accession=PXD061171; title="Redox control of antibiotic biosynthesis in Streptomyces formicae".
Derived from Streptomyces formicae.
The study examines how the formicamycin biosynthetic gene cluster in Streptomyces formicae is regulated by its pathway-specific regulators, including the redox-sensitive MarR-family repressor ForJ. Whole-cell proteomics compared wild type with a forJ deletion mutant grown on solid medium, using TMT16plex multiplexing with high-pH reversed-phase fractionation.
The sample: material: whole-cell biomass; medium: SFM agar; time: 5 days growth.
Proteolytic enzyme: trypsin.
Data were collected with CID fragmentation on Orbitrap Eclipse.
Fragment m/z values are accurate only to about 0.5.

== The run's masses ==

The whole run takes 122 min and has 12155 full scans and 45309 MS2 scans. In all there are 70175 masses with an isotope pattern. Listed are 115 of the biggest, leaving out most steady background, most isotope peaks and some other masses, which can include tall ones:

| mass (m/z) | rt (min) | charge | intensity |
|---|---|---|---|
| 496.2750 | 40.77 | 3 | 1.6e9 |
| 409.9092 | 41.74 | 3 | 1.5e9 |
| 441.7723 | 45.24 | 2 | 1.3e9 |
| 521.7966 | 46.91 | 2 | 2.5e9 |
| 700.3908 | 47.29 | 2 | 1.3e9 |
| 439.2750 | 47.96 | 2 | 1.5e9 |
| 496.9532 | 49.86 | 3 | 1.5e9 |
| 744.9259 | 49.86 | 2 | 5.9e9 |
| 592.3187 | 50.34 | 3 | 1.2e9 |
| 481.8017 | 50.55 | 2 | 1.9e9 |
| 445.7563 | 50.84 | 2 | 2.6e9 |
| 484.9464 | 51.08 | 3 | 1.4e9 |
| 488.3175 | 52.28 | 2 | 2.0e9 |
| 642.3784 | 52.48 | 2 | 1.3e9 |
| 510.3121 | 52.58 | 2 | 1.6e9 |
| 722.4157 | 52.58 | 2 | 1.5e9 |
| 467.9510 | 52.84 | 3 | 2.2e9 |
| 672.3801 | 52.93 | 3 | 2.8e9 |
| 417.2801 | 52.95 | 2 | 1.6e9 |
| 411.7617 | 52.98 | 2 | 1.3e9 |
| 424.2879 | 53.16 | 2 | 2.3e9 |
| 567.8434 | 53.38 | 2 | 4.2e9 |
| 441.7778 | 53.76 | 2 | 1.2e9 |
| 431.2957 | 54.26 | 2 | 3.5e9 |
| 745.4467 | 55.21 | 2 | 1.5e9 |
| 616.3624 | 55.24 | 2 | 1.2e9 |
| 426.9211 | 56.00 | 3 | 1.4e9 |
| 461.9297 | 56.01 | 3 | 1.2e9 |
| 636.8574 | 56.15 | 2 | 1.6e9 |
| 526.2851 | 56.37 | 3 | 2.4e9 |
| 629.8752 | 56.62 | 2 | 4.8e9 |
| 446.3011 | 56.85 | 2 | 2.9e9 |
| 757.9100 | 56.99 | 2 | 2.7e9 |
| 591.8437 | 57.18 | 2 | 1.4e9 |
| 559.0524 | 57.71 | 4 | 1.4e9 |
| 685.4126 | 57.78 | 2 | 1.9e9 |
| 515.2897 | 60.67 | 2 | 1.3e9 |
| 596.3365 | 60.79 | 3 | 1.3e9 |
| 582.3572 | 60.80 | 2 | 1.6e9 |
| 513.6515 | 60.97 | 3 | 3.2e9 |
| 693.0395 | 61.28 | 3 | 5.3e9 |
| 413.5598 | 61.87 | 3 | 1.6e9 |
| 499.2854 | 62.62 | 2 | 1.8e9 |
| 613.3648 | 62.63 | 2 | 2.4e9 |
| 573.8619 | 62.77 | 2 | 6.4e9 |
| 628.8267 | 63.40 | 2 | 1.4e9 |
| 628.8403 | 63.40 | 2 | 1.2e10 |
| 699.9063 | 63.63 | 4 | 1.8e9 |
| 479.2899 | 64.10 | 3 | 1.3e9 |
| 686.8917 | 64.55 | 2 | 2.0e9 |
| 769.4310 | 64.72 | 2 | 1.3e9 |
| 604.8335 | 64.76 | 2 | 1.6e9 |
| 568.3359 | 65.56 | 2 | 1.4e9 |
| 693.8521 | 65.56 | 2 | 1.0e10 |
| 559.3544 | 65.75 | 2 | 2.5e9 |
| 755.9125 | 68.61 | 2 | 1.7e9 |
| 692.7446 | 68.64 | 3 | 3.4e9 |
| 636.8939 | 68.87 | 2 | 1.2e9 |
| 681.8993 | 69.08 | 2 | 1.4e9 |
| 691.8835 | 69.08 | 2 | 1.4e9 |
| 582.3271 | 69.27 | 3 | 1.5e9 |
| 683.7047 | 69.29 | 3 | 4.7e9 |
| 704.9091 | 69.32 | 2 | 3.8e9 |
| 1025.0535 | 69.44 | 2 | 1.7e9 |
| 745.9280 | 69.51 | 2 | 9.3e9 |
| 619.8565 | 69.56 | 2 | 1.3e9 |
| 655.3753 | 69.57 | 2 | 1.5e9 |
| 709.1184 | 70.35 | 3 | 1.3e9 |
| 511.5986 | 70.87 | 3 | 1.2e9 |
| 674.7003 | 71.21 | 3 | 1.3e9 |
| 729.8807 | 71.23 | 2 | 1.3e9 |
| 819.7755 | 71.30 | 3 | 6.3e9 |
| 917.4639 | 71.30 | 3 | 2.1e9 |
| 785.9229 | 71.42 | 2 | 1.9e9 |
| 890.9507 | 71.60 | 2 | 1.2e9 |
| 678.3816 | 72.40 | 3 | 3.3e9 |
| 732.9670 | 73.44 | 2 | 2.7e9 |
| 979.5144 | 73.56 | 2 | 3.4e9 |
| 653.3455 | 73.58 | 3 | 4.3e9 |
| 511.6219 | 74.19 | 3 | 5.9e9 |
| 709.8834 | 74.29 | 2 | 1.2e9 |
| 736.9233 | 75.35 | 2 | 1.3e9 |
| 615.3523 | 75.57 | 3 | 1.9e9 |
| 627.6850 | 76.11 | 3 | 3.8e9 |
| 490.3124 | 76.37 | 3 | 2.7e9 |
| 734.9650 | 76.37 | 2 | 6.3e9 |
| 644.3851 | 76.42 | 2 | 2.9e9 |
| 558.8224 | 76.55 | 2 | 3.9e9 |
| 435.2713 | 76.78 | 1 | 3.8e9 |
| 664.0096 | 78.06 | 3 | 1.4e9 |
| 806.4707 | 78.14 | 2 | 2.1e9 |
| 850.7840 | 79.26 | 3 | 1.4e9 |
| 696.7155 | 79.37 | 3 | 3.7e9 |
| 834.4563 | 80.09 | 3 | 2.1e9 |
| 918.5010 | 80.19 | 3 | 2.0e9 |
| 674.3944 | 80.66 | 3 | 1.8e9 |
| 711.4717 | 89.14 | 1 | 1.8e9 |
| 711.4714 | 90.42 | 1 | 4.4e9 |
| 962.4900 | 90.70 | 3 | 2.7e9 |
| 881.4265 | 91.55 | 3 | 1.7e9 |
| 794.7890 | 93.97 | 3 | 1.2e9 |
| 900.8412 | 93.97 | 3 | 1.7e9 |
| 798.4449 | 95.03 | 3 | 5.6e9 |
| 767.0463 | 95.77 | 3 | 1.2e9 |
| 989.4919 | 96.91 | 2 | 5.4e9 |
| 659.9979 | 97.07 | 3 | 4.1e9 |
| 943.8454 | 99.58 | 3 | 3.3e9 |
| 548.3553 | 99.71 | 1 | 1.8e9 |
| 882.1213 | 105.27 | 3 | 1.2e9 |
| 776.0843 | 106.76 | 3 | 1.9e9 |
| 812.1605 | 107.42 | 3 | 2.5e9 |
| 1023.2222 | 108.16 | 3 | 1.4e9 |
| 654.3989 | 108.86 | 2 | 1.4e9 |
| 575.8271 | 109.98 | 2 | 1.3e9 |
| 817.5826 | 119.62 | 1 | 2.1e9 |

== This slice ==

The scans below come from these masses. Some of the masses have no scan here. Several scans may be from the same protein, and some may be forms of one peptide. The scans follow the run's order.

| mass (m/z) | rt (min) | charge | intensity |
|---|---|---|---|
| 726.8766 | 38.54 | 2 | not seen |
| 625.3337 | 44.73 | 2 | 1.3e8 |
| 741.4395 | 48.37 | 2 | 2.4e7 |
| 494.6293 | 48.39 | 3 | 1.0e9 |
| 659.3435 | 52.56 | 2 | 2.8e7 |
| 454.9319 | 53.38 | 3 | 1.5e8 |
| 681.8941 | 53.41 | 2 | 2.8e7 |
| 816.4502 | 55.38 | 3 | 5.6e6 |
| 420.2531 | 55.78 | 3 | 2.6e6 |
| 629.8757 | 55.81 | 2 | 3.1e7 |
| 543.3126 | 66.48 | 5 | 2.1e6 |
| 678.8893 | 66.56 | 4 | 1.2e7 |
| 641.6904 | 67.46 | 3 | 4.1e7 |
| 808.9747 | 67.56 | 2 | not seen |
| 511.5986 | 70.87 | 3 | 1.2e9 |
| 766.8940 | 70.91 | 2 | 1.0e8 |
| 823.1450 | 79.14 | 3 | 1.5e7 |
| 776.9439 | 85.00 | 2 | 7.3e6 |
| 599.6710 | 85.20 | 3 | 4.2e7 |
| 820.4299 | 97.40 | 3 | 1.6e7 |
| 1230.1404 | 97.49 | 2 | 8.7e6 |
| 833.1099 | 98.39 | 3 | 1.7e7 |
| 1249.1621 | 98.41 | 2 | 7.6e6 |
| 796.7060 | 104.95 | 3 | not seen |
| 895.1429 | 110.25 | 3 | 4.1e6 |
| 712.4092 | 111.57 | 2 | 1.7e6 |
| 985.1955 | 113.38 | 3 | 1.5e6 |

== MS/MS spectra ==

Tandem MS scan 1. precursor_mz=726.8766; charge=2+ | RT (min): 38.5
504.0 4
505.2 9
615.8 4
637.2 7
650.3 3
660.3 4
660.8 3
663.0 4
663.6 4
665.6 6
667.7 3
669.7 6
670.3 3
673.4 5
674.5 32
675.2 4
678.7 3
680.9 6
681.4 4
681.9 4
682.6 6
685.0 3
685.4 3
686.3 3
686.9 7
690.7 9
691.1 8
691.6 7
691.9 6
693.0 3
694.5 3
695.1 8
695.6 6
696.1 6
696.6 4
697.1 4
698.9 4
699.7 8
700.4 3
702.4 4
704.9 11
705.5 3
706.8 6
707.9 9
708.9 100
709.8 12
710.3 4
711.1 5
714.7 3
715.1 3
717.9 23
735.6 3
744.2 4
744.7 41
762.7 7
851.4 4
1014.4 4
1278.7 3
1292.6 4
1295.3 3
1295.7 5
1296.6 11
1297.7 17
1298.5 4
Possible peptides:
- [+304.2071]-TAATMAYYTR: 0.90
Source protein: phospholipase C (KY5_5660, A0A291QGJ5)
Fragment assignments: 673.4 y5, 717.9 precursor-H2O²⁺, 851.4 b6, 1014.4 b7, 1278.7 b9

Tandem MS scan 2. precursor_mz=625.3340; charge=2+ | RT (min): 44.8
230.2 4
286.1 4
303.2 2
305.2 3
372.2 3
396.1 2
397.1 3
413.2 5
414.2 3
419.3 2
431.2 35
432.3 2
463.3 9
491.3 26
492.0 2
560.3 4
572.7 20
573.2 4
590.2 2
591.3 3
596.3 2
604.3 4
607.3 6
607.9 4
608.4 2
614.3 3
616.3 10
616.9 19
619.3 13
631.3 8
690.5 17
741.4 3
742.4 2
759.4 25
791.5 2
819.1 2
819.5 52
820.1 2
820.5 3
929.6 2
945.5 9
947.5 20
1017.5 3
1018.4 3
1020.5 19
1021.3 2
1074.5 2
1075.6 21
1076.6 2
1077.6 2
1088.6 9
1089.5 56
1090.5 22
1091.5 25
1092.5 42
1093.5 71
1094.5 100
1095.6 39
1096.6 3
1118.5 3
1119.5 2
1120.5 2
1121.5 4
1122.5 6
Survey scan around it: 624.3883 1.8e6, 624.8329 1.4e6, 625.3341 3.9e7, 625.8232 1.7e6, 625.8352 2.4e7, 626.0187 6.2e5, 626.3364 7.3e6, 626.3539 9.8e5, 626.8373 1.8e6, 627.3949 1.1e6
Possible peptides:
- [+304.2071]-WQAEQQR: 0.99
Source protein: Putative integral membrane protein (KY5_4295c, A0A291QCX0)
Fragment assignments: 286.1 y2-NH3, 303.2 y2, 413.2 y3-H2O, 431.2 y3, 432.3 y3 iso1, 463.3 a1, 491.3 b1, 560.3 y4, 614.3 y5-NH3, 616.3 precursor-H2O²⁺, 619.3 b2, 631.3 y5, 690.5 b3, 741.4 y6-H2O, 759.4 y6, 791.5 a4, 819.5 b4, 929.6 b5-H2O, 947.5 b5, 1075.6 b6, 1076.6 b6 iso1

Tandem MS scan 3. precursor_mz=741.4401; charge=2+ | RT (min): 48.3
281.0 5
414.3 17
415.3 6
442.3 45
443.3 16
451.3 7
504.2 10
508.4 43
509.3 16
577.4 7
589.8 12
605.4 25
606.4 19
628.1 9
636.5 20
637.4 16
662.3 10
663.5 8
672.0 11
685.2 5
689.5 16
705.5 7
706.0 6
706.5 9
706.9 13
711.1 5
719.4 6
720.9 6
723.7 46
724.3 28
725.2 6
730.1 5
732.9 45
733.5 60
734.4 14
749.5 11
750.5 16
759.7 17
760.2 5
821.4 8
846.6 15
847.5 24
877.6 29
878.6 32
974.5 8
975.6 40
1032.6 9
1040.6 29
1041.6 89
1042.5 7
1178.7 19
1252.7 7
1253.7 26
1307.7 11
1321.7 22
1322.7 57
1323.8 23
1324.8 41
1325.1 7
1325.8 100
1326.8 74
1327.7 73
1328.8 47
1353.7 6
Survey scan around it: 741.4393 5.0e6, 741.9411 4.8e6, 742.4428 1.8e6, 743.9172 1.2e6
Possible peptides:
- [+304.2071]-HYGALQGK[+304.2071]: 0.99
Source protein: 2,3-bisphosphoglycerate-dependent phosphoglycerate mutase (gpmA, A0ABY3WYS1)
Fragment assignments: 414.3 a1, 442.3 b1, 443.3 b1 iso1, 451.3 y1, 508.4 y2, 509.3 y2 iso1, 577.4 a2, 605.4 b2, 636.5 y3, 662.3 b3, 705.5 a4, 732.9 precursor-H2O²⁺, 733.5 b4, 734.4 b4 iso1, 749.5 y4, 846.6 b5, 877.6 y6, 974.5 b6, 1040.6 y7

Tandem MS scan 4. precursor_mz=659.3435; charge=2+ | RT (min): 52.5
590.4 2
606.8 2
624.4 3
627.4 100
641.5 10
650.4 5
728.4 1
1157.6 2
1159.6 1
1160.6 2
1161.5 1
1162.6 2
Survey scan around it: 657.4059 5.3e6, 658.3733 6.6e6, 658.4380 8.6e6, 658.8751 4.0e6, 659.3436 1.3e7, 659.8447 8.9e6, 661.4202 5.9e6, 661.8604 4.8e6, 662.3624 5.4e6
Possible peptides:
- [+304.2071]-M[+15.9949]FESGIASR: 0.60
- anything else: 0.40
Source protein: 3-hydroxybutyryl-CoA dehydrogenase, 3-hydroxyacyl-CoA dehydrogenase (KY5_1386, A0A291Q4K8), if the peptide is right
Fragment assignments: 590.4 y6, 650.4 precursor-H2O²⁺, 728.4 b3

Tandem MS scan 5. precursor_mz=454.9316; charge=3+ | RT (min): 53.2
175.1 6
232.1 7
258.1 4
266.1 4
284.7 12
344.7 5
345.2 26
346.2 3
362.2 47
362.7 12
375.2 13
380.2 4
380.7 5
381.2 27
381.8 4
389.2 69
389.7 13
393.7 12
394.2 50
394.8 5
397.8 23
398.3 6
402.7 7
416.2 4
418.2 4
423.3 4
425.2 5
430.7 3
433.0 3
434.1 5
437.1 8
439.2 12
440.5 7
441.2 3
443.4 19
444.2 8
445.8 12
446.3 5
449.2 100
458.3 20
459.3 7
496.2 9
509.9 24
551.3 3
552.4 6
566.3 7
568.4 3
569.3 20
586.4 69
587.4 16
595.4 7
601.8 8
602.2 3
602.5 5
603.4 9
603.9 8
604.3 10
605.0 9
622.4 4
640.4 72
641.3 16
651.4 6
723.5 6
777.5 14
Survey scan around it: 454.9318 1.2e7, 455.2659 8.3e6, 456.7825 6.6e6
Possible peptides:
- [+304.2071]-YTAHQILGR: 0.99
Source protein: non-specific serine/threonine protein kinase (KY5_3133c, A0A291Q8W1)
Fragment assignments: 175.1 y1, 232.1 y2, 345.2 y3, 362.2 y6²⁺, 389.2 b4²⁺, 397.8 y7²⁺, 449.2 precursor-H2O³⁺, 458.3 y4, 459.3 y4 iso1, 509.9 b6²⁺, 551.3 b2-H2O, 566.3 b7²⁺, 569.3 b2, 586.4 y5, 587.4 y5 iso1, 622.4 b3-H2O, 640.4 b3, 641.3 b3 iso1, 723.5 y6, 777.5 b4

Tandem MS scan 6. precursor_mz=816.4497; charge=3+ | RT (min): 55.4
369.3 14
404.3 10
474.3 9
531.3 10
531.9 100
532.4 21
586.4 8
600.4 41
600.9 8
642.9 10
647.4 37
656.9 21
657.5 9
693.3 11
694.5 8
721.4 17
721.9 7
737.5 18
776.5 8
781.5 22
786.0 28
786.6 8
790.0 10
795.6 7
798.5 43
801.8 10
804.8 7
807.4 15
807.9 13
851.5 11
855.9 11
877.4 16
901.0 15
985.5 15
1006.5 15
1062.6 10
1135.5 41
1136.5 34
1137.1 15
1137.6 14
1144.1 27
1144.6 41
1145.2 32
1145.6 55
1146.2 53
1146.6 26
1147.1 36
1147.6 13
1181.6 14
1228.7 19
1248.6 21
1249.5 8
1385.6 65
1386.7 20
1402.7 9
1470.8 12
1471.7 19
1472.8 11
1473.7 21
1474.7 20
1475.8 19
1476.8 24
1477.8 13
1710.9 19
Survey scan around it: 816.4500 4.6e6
Possible peptides:
- [+304.2071]-K[+304.2071]PIDHIEETESGGGLTR: 0.99
Source protein: Putative amino acid transporter protein (KY5_7412c, A0A291QKS8)
Fragment assignments: 369.3 b1²⁺, 474.3 b3²⁺, 531.9 b4²⁺, 600.4 b5²⁺, 647.4 y7, 656.9 b6²⁺, 693.3 y13²⁺, 721.4 b7²⁺, 737.5 b1, 776.5 y8, 786.0 b8²⁺, 798.5 y15-H2O²⁺, 807.4 y15²⁺, 855.9 y16²⁺, 877.4 y9, 901.0 b10²⁺, 1006.5 y10, 1062.6 b4, 1135.5 y11, 1136.5 y11 iso1, 1137.1 b16²⁺, 1248.6 y12, 1249.5 y12 iso1, 1385.6 y13, 1386.7 y13 iso1, 1710.9 y16

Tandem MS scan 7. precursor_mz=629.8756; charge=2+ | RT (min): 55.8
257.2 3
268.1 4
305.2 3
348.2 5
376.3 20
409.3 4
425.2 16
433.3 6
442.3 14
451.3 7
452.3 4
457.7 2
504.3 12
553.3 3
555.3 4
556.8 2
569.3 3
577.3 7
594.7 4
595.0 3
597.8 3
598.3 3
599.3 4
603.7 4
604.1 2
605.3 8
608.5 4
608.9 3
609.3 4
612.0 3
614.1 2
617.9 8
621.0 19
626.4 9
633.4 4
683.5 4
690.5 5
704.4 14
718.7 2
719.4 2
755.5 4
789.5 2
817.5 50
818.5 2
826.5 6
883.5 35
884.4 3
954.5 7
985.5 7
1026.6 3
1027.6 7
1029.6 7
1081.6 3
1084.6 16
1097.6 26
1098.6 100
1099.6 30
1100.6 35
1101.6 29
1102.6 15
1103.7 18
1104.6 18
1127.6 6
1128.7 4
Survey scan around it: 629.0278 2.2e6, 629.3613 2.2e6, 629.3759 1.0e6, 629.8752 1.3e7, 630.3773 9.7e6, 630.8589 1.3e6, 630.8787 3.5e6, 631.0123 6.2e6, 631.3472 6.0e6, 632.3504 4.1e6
Possible peptides:
- [+304.2071]-AGAEALPAVR: 0.99
Source protein: Ferredoxin reductase (KY5_1136c, A0A291Q3V5)
Fragment assignments: 257.2 y2-NH3, 348.2 a1, 376.3 b1, 425.2 y4-NH3, 433.3 b2, 442.3 y4, 504.3 b3, 555.3 y5, 605.3 a4, 621.0 precursor-H2O²⁺, 626.4 y6, 633.4 b4, 704.4 b5, 755.5 y7, 817.5 b6, 818.5 b6 iso1, 826.5 y8, 883.5 y9, 884.4 y9 iso1, 985.5 b8, 1084.6 b9

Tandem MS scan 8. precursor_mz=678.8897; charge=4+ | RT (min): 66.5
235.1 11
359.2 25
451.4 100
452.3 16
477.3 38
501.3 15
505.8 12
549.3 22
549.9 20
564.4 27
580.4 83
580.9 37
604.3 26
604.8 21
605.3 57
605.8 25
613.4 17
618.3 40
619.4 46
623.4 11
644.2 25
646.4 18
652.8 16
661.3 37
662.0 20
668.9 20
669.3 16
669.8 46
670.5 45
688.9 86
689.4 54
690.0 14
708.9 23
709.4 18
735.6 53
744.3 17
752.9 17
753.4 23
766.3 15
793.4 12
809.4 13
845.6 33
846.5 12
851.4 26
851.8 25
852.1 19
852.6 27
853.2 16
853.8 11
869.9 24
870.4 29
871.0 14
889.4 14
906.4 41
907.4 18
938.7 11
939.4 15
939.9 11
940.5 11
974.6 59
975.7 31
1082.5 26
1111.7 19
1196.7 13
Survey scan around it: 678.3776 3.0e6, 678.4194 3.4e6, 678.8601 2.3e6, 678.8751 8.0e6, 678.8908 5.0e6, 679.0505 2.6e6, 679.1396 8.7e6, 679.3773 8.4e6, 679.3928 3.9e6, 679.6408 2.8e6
Possible peptides:
- [+304.2071]-LTVVGAEPHQPYDRPPLSK[+304.2071]: 0.90
Source protein: Ferredoxin reductase (KY5_1136c, A0A291Q3V5)
Fragment assignments: 451.4 y1, 452.3 y1 iso1, 501.3 b2-H2O or y6²⁺, 580.4 y12³⁺, 605.3 b9²⁺, 618.3 b3, 668.9 b10²⁺, 688.9 y9²⁺, 752.9 y10²⁺, 845.6 y5 or b6, 870.4 y12²⁺, 974.6 b7, 975.7 b7 iso1

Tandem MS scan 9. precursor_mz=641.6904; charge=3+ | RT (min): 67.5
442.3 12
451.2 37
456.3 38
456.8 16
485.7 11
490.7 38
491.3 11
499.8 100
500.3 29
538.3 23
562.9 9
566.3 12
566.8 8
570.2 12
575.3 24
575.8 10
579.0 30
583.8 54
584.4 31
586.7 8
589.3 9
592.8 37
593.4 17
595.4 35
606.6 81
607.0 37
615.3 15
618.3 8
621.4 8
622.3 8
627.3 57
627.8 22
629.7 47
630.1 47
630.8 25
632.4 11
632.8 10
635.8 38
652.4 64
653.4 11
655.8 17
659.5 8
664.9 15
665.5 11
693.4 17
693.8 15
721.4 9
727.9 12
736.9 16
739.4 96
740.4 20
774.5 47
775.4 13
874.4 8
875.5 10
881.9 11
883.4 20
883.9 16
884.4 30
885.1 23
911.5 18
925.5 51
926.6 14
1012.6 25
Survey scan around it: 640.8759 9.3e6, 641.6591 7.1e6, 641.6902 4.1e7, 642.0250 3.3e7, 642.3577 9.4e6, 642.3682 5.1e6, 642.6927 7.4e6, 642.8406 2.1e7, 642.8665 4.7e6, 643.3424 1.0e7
Possible peptides:
- [+304.2071]-IGALDHSWSGGSK[+304.2071]: 0.99
Source protein: phospholipase C (KY5_5660, A0A291QGJ5)
Fragment assignments: 451.2 y1, 456.3 b6²⁺, 499.8 b7²⁺, 538.3 y2, 575.3 y8²⁺, 592.8 b8²⁺, 595.4 y3, 632.8 y9²⁺, 635.8 precursor-H2O³⁺, 652.4 y4, 653.4 y4 iso1, 659.5 b4, 664.9 b10²⁺, 693.4 b11²⁺, 721.4 y5-H2O, 736.9 b12²⁺, 739.4 y5, 740.4 y5 iso1, 774.5 b5, 775.4 b5 iso1, 911.5 b6, 925.5 y6, 926.6 y6 iso1, 1012.6 y7

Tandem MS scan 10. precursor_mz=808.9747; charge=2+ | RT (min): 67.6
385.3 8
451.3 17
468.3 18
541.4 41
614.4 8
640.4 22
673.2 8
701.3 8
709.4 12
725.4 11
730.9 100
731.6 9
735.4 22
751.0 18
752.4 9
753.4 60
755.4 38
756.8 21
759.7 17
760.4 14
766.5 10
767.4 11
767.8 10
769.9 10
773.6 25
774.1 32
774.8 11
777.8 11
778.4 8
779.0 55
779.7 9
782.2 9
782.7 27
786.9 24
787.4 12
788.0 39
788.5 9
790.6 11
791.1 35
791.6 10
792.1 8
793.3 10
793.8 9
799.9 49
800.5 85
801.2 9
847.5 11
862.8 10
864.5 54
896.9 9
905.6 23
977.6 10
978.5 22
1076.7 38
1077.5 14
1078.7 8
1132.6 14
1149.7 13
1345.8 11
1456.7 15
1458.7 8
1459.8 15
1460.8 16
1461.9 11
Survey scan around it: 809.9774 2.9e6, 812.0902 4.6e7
Possible peptides:
- [+304.2071]-YATIPPELRPR: 0.50
- [+304.2071]-YATLPPELRPR: 0.50
Source protein: 2,3-bisphosphoglycerate-dependent phosphoglycerate mutase (gpmA, A0ABY3WYS1)
Fragment assignments for the first candidate: 468.3 b1, 541.4 y4, 640.4 b3, 725.4 a4, 735.4 b4-H2O, 753.4 b4, 767.4 y6, 799.9 precursor-H2O²⁺, 847.5 y7-NH3, 864.5 y7, 977.6 y8, 1076.7 b7, 1132.6 y10-NH3, 1149.7 y10, 1345.8 b9

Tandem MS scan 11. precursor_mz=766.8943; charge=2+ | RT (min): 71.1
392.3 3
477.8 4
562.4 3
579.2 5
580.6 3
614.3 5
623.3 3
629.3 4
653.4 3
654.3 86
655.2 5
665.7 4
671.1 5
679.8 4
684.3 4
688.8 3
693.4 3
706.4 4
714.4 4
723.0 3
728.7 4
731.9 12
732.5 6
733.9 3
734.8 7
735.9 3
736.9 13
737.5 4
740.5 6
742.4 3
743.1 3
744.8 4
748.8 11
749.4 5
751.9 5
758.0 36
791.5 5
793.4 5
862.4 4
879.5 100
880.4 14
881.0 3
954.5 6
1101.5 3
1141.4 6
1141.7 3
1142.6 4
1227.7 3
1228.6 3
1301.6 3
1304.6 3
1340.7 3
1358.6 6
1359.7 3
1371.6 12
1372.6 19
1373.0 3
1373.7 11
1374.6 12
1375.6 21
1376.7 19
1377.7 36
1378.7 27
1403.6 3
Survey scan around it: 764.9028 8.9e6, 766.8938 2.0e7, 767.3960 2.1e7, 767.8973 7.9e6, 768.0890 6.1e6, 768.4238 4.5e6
Possible peptides:
- [+304.2071]-SFDHYFGSLR: 0.99
Source protein: phospholipase C (KY5_5660, A0A291QGJ5)
Fragment assignments: 392.3 b1, 579.2 y5, 654.3 b3, 655.2 b3 iso1, 742.4 y6, 758.0 precursor-H2O²⁺, 791.5 b4, 862.4 y7-NH3, 879.5 y7, 880.4 y7 iso1, 954.5 b5, 1101.5 b6, 1340.7 b9-H2O, 1358.6 b9, 1359.7 b9 iso1

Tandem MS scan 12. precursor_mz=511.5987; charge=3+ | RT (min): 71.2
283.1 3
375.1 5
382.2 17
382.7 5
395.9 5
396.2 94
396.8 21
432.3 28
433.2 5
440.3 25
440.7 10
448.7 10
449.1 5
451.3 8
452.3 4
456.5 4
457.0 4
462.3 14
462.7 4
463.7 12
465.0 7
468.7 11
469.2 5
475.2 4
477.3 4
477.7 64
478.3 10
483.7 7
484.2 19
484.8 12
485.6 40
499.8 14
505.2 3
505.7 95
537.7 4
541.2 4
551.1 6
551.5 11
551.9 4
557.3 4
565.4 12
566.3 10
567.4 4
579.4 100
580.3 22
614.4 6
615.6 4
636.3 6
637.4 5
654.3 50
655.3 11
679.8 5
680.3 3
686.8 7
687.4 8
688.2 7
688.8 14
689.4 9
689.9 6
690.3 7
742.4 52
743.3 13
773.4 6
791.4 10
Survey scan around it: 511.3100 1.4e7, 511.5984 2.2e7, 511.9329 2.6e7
The same neutral mass as scan 11, in a different charge state and at about the same time. Recurring here: that scan's b3, b4, y5 and y6.
Possible peptides:
- [+304.2071]-SFDHYFGSLR: 0.98
Source protein: phospholipase C (KY5_5660, A0A291QGJ5)
Fragment assignments: 396.2 b4²⁺, 432.3 y4, 433.2 y4 iso1, 440.3 y7²⁺, 477.7 b5²⁺, 505.7 precursor-H2O³⁺, 551.5 b6²⁺, 579.4 y5, 580.3 y5 iso1, 636.3 b3-H2O, 654.3 b3, 655.3 b3 iso1, 742.4 y6, 743.3 y6 iso1, 773.4 b4-H2O, 791.4 b4

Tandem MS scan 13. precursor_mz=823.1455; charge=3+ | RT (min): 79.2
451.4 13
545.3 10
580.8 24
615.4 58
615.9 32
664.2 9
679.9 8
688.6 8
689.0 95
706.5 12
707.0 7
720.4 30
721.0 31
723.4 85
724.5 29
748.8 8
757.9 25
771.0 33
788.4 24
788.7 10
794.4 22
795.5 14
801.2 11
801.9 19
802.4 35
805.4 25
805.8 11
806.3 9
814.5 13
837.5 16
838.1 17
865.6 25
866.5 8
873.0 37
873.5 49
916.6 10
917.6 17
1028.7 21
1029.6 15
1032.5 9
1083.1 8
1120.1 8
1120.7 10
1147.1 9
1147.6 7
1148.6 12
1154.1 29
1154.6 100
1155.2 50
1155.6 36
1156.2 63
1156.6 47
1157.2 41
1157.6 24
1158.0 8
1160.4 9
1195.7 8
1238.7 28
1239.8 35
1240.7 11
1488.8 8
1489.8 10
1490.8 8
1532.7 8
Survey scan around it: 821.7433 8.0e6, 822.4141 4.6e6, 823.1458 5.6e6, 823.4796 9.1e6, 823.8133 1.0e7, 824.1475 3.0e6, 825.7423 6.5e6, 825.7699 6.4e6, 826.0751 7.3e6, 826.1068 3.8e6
Possible peptides:
- [+304.2071]-AEYK[+304.2071]EPLYAAPPLLQR: 0.99
Source protein: 3-hydroxybutyryl-CoA dehydrogenase, 3-hydroxyacyl-CoA dehydrogenase (KY5_1386, A0A291Q4K8)
Fragment assignments: 615.4 b5²⁺, 664.2 b6²⁺, 706.5 y6-NH3, 720.4 b7²⁺, 723.4 y6, 724.5 y6 iso1, 794.4 y7, 795.5 y7 iso1, 802.4 b8²⁺, 837.5 b9²⁺, 865.6 y8, 866.5 y8 iso1, 873.5 b10²⁺, 1028.7 y9, 1029.6 y9 iso1, 1083.1 b14²⁺, 1147.1 b15²⁺, 1238.7 y11

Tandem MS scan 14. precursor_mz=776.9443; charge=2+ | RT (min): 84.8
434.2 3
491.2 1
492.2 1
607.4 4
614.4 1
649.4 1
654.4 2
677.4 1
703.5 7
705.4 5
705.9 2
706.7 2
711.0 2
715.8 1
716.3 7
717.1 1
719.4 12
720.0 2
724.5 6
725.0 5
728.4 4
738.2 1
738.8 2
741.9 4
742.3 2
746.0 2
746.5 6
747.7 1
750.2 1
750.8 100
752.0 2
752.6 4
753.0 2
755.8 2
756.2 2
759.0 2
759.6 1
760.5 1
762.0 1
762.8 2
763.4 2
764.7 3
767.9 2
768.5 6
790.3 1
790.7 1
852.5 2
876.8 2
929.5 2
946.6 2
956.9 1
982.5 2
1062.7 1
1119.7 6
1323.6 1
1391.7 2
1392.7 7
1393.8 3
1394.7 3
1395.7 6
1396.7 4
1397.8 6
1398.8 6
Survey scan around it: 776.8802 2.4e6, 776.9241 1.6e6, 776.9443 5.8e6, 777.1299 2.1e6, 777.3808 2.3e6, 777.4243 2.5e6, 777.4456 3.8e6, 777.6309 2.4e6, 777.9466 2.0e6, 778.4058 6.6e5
Possible peptides:
- [+304.2071]-EGWLRPPSPLP: 0.99
Source protein: Putative integral membrane protein (KY5_4295c, A0A291QCX0)
Fragment assignments: 434.2 b1, 607.4 y6, 719.4 b10²⁺, 746.5 y7-NH3, 946.6 b5, 1119.7 y10

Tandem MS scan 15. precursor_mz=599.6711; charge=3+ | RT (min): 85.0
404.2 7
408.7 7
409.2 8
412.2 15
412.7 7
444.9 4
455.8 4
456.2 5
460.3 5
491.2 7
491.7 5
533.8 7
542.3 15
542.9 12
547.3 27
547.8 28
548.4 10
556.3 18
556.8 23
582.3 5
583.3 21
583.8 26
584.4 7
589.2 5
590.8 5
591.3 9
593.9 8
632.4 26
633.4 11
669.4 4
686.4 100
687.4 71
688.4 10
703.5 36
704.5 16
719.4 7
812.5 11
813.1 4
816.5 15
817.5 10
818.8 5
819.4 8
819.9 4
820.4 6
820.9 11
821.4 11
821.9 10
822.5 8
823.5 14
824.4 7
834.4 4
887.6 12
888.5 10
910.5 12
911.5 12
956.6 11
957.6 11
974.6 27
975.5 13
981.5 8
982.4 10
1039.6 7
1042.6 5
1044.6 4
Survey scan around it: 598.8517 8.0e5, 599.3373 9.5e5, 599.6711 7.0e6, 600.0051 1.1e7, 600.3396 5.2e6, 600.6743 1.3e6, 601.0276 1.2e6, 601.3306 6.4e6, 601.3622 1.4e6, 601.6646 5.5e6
Possible peptides:
- [+304.2071]-VLDALASHPEVWR: 0.99
Source protein: phospholipase C (KY5_5660, A0A291QGJ5)
Fragment assignments: 404.2 b1, 412.2 y6²⁺, 455.8 y7²⁺, 460.3 y3, 491.2 y8²⁺, 556.3 b8²⁺, 583.3 y10²⁺, 686.4 y5, 703.5 b4, 704.5 b4 iso1, 816.5 b5, 817.5 b5 iso1, 823.5 y6, 824.4 y6 iso1, 887.6 b6, 910.5 y7, 956.6 b7-H2O, 974.6 b7, 975.5 b7 iso1, 981.5 y8

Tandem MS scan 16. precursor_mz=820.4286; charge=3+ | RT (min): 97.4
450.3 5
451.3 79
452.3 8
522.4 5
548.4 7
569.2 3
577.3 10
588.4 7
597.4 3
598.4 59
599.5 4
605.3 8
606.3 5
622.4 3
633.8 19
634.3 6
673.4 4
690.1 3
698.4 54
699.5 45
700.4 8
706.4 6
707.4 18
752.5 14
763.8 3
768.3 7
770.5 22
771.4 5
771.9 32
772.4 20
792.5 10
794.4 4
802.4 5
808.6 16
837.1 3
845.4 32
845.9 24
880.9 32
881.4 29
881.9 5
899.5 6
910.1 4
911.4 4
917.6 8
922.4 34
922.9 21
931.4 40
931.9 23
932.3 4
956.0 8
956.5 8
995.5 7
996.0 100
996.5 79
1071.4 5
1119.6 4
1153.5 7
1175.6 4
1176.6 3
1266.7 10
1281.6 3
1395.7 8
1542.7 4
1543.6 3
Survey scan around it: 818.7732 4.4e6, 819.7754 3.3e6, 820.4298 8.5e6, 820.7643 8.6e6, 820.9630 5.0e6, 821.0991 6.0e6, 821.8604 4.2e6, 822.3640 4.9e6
Possible peptides:
- [+304.2071]-ENFTDNQIEFFATFK[+304.2071]: 0.99
Source protein: phospholipase C (KY5_5660, A0A291QGJ5)
Fragment assignments: 451.3 y1, 452.3 y1 iso1, 548.4 b2, 577.3 b7²⁺, 588.4 y7-H2O²⁺, 597.4 y7²⁺, 598.4 y2, 599.5 y2 iso1, 633.8 b8²⁺, 698.4 b9²⁺, 699.5 y3, 700.4 y3 iso1, 752.5 y4-H2O, 770.5 y4, 771.4 y4 iso1, 771.9 b10²⁺, 845.4 b11²⁺, 880.9 b12²⁺, 899.5 y5-H2O, 911.4 b5, 917.6 y5, 922.4 b13-H2O²⁺, 931.4 b13²⁺, 956.5 y13²⁺, 996.0 b14-H2O²⁺, 1153.5 b7, 1175.6 y7-H2O, 1266.7 b8, 1395.7 b9, 1542.7 b10, 1543.6 b10 iso1

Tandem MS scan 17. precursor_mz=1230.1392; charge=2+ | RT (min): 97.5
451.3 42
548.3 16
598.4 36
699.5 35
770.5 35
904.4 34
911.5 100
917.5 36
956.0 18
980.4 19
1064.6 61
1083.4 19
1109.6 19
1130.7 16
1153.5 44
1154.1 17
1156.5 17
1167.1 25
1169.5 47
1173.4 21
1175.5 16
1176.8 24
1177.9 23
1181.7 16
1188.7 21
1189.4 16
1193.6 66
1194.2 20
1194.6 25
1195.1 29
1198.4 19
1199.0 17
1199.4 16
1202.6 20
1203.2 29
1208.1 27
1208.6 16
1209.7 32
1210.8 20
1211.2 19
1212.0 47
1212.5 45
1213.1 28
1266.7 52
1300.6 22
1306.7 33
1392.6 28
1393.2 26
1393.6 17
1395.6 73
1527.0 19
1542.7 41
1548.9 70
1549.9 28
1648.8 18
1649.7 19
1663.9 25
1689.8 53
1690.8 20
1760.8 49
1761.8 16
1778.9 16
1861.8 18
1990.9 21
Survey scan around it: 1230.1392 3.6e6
The same neutral mass as scan 16, in a different charge state and at about the same time. Shared peaks include scan 16's b8, b9, b10, y1, y2, y3, y4 and y5.
Possible peptides:
- [+304.2071]-ENFTDNQIEFFATFK[+304.2071]: 0.99
Source protein: phospholipase C (KY5_5660, A0A291QGJ5)
Fragment assignments: 451.3 y1, 548.3 b2, 598.4 y2, 699.5 y3, 770.5 y4, 911.5 b5, 917.5 y5, 1064.6 y6, 1153.5 b7, 1193.6 y7, 1266.7 b8, 1306.7 y8, 1395.6 b9, 1542.7 b10, 1548.9 y10, 1549.9 y10 iso1, 1663.9 y11, 1689.8 b11, 1690.8 b11 iso1, 1760.8 b12, 1761.8 b12 iso1, 1861.8 b13, 1990.9 b14-H2O

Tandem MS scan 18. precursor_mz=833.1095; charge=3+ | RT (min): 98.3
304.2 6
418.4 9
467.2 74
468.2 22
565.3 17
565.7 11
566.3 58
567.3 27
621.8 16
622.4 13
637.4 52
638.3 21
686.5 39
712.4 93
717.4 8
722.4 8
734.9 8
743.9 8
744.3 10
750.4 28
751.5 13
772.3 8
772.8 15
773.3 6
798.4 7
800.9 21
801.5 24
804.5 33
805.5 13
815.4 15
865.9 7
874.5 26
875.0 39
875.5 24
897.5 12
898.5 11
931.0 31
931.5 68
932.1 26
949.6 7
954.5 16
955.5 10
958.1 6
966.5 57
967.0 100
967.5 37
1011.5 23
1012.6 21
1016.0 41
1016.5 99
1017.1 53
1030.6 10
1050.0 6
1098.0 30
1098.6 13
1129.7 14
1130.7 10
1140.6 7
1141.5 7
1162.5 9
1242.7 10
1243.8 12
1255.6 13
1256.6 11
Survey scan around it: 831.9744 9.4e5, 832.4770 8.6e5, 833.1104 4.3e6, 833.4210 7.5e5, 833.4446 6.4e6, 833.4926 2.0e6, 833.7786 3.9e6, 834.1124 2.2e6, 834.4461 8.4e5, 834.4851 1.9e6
Possible peptides:
- [+304.2071]-ILEGSPEVLDEGGFLAVYER: 0.99
Source protein: Ferredoxin reductase (KY5_1136c, A0A291Q3V5)
Fragment assignments: 304.2 y2, 418.4 b1, 467.2 y3, 468.2 y3 iso1, 566.3 y4, 567.3 y4 iso1, 637.4 y5, 638.3 y5 iso1, 717.4 b4, 743.9 b11²⁺, 750.4 y6, 751.5 y6 iso1, 772.3 b12²⁺, 800.9 b13²⁺, 804.5 b5, 805.5 b5 iso1, 875.0 b14²⁺, 897.5 y7, 931.5 b15²⁺, 954.5 y8, 955.5 y8 iso1, 966.5 b16²⁺, 1011.5 y9, 1016.5 b17²⁺, 1030.6 b7, 1129.7 b8, 1130.7 b8 iso1, 1140.6 y10, 1242.7 b9, 1255.6 y11, 1256.6 y11 iso1

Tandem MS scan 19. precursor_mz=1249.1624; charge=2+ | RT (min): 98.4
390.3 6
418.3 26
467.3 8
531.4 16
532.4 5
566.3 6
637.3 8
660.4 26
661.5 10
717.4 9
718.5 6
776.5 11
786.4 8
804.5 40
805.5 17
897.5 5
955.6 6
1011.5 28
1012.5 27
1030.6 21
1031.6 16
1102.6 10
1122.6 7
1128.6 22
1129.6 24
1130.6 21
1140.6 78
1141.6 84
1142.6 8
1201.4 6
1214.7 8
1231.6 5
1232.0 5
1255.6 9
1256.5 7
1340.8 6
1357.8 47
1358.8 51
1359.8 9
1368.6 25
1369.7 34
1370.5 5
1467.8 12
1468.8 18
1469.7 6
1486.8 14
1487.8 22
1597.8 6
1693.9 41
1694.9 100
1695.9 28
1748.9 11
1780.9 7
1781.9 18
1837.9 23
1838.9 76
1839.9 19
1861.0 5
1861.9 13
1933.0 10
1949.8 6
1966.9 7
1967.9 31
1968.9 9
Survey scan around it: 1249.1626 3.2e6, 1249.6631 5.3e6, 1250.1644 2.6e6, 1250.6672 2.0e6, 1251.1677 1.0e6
The same neutral mass as scan 18, at another charge and at about the same time. Shared peaks include that scan's b8, y3, y4, y5, y7, y9, y10 and y11.
Possible peptides:
- [+304.2071]-ILEGSPEVLDEGGFLAVYER: 0.99
Source protein: Ferredoxin reductase (KY5_1136c, A0A291Q3V5)
Fragment assignments: 390.3 a1, 418.3 b1, 467.3 y3, 531.4 b2, 532.4 b2 iso1, 566.3 y4, 637.3 y5, 660.4 b3, 661.5 b3 iso1, 717.4 b4, 776.5 a5, 786.4 b5-H2O, 804.5 b5, 805.5 b5 iso1, 897.5 y7, 1011.5 y9, 1030.6 b7, 1031.6 b7 iso1, 1122.6 y10-H2O, 1129.6 b8, 1130.6 b8 iso1, 1140.6 y10, 1214.7 a9, 1255.6 y11, 1256.5 y11 iso1, 1340.8 b10-NH3, 1357.8 b10, 1368.6 y12, 1467.8 y13, 1468.8 b11-H2O, 1469.7 b11-H2O iso1, 1486.8 b11, 1693.9 y15, 1780.9 y16, 1837.9 y17, 1861.0 b15, 1949.8 y18-NH3, 1966.9 y18

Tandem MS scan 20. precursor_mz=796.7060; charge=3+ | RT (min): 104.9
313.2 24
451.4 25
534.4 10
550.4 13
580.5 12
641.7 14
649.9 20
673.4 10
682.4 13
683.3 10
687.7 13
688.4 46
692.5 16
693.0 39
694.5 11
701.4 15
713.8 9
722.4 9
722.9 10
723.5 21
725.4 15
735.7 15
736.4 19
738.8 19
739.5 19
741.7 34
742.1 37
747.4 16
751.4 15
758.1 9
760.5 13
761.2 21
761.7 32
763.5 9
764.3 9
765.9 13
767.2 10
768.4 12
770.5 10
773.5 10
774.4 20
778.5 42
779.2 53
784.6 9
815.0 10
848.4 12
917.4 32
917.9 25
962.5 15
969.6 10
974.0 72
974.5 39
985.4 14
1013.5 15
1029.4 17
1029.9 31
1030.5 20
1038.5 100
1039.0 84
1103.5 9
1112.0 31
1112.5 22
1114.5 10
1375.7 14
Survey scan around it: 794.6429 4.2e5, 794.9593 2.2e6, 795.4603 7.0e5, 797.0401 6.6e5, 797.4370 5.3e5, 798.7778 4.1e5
Possible peptides:
- [+304.2071]-TYTEWENFTDNQIEFF: 0.90
Source protein: phospholipase C (KY5_5660, A0A291QGJ5)
Fragment assignments: 313.2 y2, 688.4 b8²⁺, 738.8 b9²⁺, 917.4 b12²⁺, 974.0 b13²⁺, 985.4 b5, 1013.5 y8, 1029.4 b14-H2O²⁺, 1038.5 b14²⁺, 1112.0 b15²⁺, 1114.5 b6, 1375.7 b8

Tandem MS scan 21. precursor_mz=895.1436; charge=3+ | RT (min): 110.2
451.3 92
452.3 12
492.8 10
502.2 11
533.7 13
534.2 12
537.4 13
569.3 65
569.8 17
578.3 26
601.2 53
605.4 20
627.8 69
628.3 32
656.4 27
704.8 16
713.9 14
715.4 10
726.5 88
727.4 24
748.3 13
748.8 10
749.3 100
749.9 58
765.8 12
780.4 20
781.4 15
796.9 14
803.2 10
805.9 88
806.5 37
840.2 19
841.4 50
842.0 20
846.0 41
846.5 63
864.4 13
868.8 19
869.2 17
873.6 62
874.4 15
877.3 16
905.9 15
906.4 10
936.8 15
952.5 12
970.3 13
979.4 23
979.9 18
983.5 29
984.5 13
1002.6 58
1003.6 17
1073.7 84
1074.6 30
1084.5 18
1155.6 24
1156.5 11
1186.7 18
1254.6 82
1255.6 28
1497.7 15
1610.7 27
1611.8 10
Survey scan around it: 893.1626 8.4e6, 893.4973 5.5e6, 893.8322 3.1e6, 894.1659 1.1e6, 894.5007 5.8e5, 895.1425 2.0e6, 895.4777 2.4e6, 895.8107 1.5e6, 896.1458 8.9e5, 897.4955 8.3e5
Possible peptides:
- M[+15.9949]APEAAVAIVADVADGLAAAHAAGIVHR: 0.55
- anything else: 0.45
Source protein: non-specific serine/threonine protein kinase (KY5_3133c, A0A291Q8W1), if the peptide is right
Fragment assignments: 537.4 y11²⁺, 569.3 b6-H2O, 605.4 y19³⁺, 627.8 b13²⁺, 715.4 y15²⁺, 749.3 b16²⁺, 796.9 b17-H2O²⁺, 805.9 b17²⁺, 841.4 b18²⁺, 846.5 y27³⁺, 877.3 b19²⁺, 1002.6 y10, 1003.6 y10 iso1, 1073.7 y11, 1074.6 y11 iso1, 1084.5 y23²⁺, 1155.6 b12, 1156.5 b12 iso1, 1186.7 y12, 1254.6 b13, 1255.6 b13 iso1, 1497.7 b16, 1610.7 b17, 1611.8 b17 iso1

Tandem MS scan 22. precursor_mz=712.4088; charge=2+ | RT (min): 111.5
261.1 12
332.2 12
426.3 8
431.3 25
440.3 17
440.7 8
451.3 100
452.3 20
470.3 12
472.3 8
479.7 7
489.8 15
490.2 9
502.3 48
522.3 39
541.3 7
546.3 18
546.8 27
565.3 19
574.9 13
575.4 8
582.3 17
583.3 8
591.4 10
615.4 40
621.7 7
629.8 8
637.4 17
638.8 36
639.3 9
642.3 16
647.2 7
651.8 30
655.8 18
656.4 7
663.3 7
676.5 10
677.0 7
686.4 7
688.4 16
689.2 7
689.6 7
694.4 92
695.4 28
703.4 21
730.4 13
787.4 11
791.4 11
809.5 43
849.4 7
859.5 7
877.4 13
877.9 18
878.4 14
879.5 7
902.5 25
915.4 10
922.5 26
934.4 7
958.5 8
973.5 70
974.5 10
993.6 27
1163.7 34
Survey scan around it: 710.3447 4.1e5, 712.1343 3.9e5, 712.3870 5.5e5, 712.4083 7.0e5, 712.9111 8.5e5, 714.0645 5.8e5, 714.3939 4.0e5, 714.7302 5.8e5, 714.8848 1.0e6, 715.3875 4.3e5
Possible peptides:
- [+304.2071]-LRRGDAFER: 0.25
- anything else: 0.75
Source protein: BAT1-like (KY5_3870c, A0A291QBE4), if the peptide is right
Fragment assignments: 451.3 y3, 452.3 y3 iso1, 522.3 y4, 546.3 a2, 637.4 y5, 694.4 y6, 695.4 y6 iso1, 703.4 precursor-H2O²⁺, 730.4 b3, 787.4 b4, 902.5 b5, 973.5 b6, 974.5 b6 iso1

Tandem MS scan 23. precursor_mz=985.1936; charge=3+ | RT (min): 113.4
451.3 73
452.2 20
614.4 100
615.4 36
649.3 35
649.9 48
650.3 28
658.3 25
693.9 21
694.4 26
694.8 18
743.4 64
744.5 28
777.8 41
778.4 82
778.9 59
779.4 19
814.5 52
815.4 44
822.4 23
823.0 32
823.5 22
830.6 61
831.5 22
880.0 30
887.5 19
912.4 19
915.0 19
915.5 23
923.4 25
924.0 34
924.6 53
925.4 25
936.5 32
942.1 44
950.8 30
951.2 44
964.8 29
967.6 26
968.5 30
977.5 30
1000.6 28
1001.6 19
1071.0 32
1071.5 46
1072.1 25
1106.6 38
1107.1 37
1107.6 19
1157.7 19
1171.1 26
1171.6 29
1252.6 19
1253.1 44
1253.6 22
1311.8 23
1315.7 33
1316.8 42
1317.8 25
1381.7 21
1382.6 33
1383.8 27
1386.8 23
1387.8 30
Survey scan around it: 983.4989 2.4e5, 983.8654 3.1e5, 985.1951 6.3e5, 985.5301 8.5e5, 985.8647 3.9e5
Possible peptides:
- [+304.2071]-LADLIGLDTVASVADSMYAEYK[+304.2071]: 0.99
Source protein: 3-hydroxybutyryl-CoA dehydrogenase, 3-hydroxyacyl-CoA dehydrogenase (KY5_1386, A0A291Q4K8)
Fragment assignments: 451.3 y1, 452.2 y1 iso1, 614.4 y2, 615.4 y2 iso1, 694.4 b11²⁺, 743.4 y3, 744.5 y3 iso1, 814.5 y4, 823.0 b14²⁺, 830.6 b5, 831.5 b5 iso1, 880.0 b15²⁺, 887.5 b6, 924.0 b16²⁺, 968.5 y15-H2O²⁺, 977.5 y5, 1000.6 b7, 1001.6 b7 iso1, 1071.0 b18²⁺, 1171.1 b20²⁺, 1252.6 b21²⁺, 1315.7 b10, 1381.7 y9, 1386.8 b11

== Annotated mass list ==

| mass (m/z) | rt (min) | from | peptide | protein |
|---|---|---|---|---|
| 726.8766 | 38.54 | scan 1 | [+304.2071]-TAATMAYYTR | phospholipase C (A0A291QGJ5) |
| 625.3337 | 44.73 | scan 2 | [+304.2071]-WQAEQQR | Putative integral membrane protein (A0A291QCX0) |
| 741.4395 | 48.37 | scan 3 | [+304.2071]-HYGALQGK[+304.2071] | gpmA |
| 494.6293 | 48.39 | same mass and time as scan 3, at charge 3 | [+304.2071]-HYGALQGK[+304.2071] | gpmA |
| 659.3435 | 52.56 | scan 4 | [+304.2071]-M[+15.9949]FESGIASR (uncertain) | 3-hydroxybutyryl-CoA dehydrogenase, 3-hydroxyacyl-CoA dehydrogenase (A0A291Q4K8), if the peptide is right |
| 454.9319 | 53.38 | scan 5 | [+304.2071]-YTAHQILGR | non-specific serine/threonine protein kinase (A0A291Q8W1) |
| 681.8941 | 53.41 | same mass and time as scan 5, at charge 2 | [+304.2071]-YTAHQILGR | non-specific serine/threonine protein kinase (A0A291Q8W1) |
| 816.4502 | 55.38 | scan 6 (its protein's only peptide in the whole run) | [+304.2071]-K[+304.2071]PIDHIEETESGGGLTR | Putative amino acid transporter protein (A0A291QKS8) (rests on one peptide) |
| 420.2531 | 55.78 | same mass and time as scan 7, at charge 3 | [+304.2071]-AGAEALPAVR | Ferredoxin reductase (A0A291Q3V5) |
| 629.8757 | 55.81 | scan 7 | [+304.2071]-AGAEALPAVR | Ferredoxin reductase (A0A291Q3V5) |
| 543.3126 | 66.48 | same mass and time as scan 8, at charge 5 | [+304.2071]-LTVVGAEPHQPYDRPPLSK[+304.2071] | Ferredoxin reductase (A0A291Q3V5) |
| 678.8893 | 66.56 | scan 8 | [+304.2071]-LTVVGAEPHQPYDRPPLSK[+304.2071] | Ferredoxin reductase (A0A291Q3V5) |
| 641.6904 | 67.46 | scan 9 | [+304.2071]-IGALDHSWSGGSK[+304.2071] | phospholipase C (A0A291QGJ5) |
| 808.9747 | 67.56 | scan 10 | [+304.2071]-YATIPPELRPR (I or L uncertain) | gpmA |
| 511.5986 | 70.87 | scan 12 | [+304.2071]-SFDHYFGSLR | phospholipase C (A0A291QGJ5) |
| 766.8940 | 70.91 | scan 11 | [+304.2071]-SFDHYFGSLR | phospholipase C (A0A291QGJ5) |
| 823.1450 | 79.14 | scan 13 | [+304.2071]-AEYK[+304.2071]EPLYAAPPLLQR | 3-hydroxybutyryl-CoA dehydrogenase, 3-hydroxyacyl-CoA dehydrogenase (A0A291Q4K8) |
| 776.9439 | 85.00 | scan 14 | [+304.2071]-EGWLRPPSPLP | Putative integral membrane protein (A0A291QCX0) |
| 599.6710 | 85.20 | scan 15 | [+304.2071]-VLDALASHPEVWR | phospholipase C (A0A291QGJ5) |
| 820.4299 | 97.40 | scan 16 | [+304.2071]-ENFTDNQIEFFATFK[+304.2071] | phospholipase C (A0A291QGJ5) |
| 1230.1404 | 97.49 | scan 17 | [+304.2071]-ENFTDNQIEFFATFK[+304.2071] | phospholipase C (A0A291QGJ5) |
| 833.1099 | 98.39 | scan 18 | [+304.2071]-ILEGSPEVLDEGGFLAVYER | Ferredoxin reductase (A0A291Q3V5) |
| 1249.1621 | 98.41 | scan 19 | [+304.2071]-ILEGSPEVLDEGGFLAVYER | Ferredoxin reductase (A0A291Q3V5) |
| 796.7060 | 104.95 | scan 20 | [+304.2071]-TYTEWENFTDNQIEFF | phospholipase C (A0A291QGJ5) |
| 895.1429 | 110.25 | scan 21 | M[+15.9949]APEAAVAIVADVADGLAAAHAAGIVHR (uncertain) | non-specific serine/threonine protein kinase (A0A291Q8W1), if the peptide is right |
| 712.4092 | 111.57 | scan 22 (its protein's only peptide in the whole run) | [+304.2071]-LRRGDAFER (only a guess) | BAT1-like (A0A291QBE4), if the peptide is right (rests on one peptide) |
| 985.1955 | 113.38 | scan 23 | [+304.2071]-LADLIGLDTVASVADSMYAEYK[+304.2071] | 3-hydroxybutyryl-CoA dehydrogenase, 3-hydroxyacyl-CoA dehydrogenase (A0A291Q4K8) |

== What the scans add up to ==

- Scans 1, 9, 11, 12, 15, 16, 17 and 20: 6 peptides of phospholipase C (KY5_5660, A0A291QGJ5). These scans cover residues 64-73, 121-133, 148-157, 237-256 and 365-377 of its 712 residues.
- Scans 2 and 14: 2 peptides of Putative integral membrane protein (KY5_4295c, A0A291QCX0). These scans cover residues 12-18 and 167-177 of its 177 residues.
- Scans 3 and 10: 2 peptides of 2,3-bisphosphoglycerate-dependent phosphoglycerate mutase (gpmA, A0ABY3WYS1). These scans cover residues 93-100 and 142-152 of its 253 residues.
- Scans 7, 8, 18 and 19: 3 peptides of Ferredoxin reductase (KY5_1136c, A0A291Q3V5). These scans cover residues 29-47, 243-252 and 373-392 of its 427 residues.
- Scans 13 and 23: 2 peptides of 3-hydroxybutyryl-CoA dehydrogenase, 3-hydroxyacyl-CoA dehydrogenase (KY5_1386, A0A291Q4K8). These scans cover residues 234-267 of its 286 residues. Scan 4 may belong here too.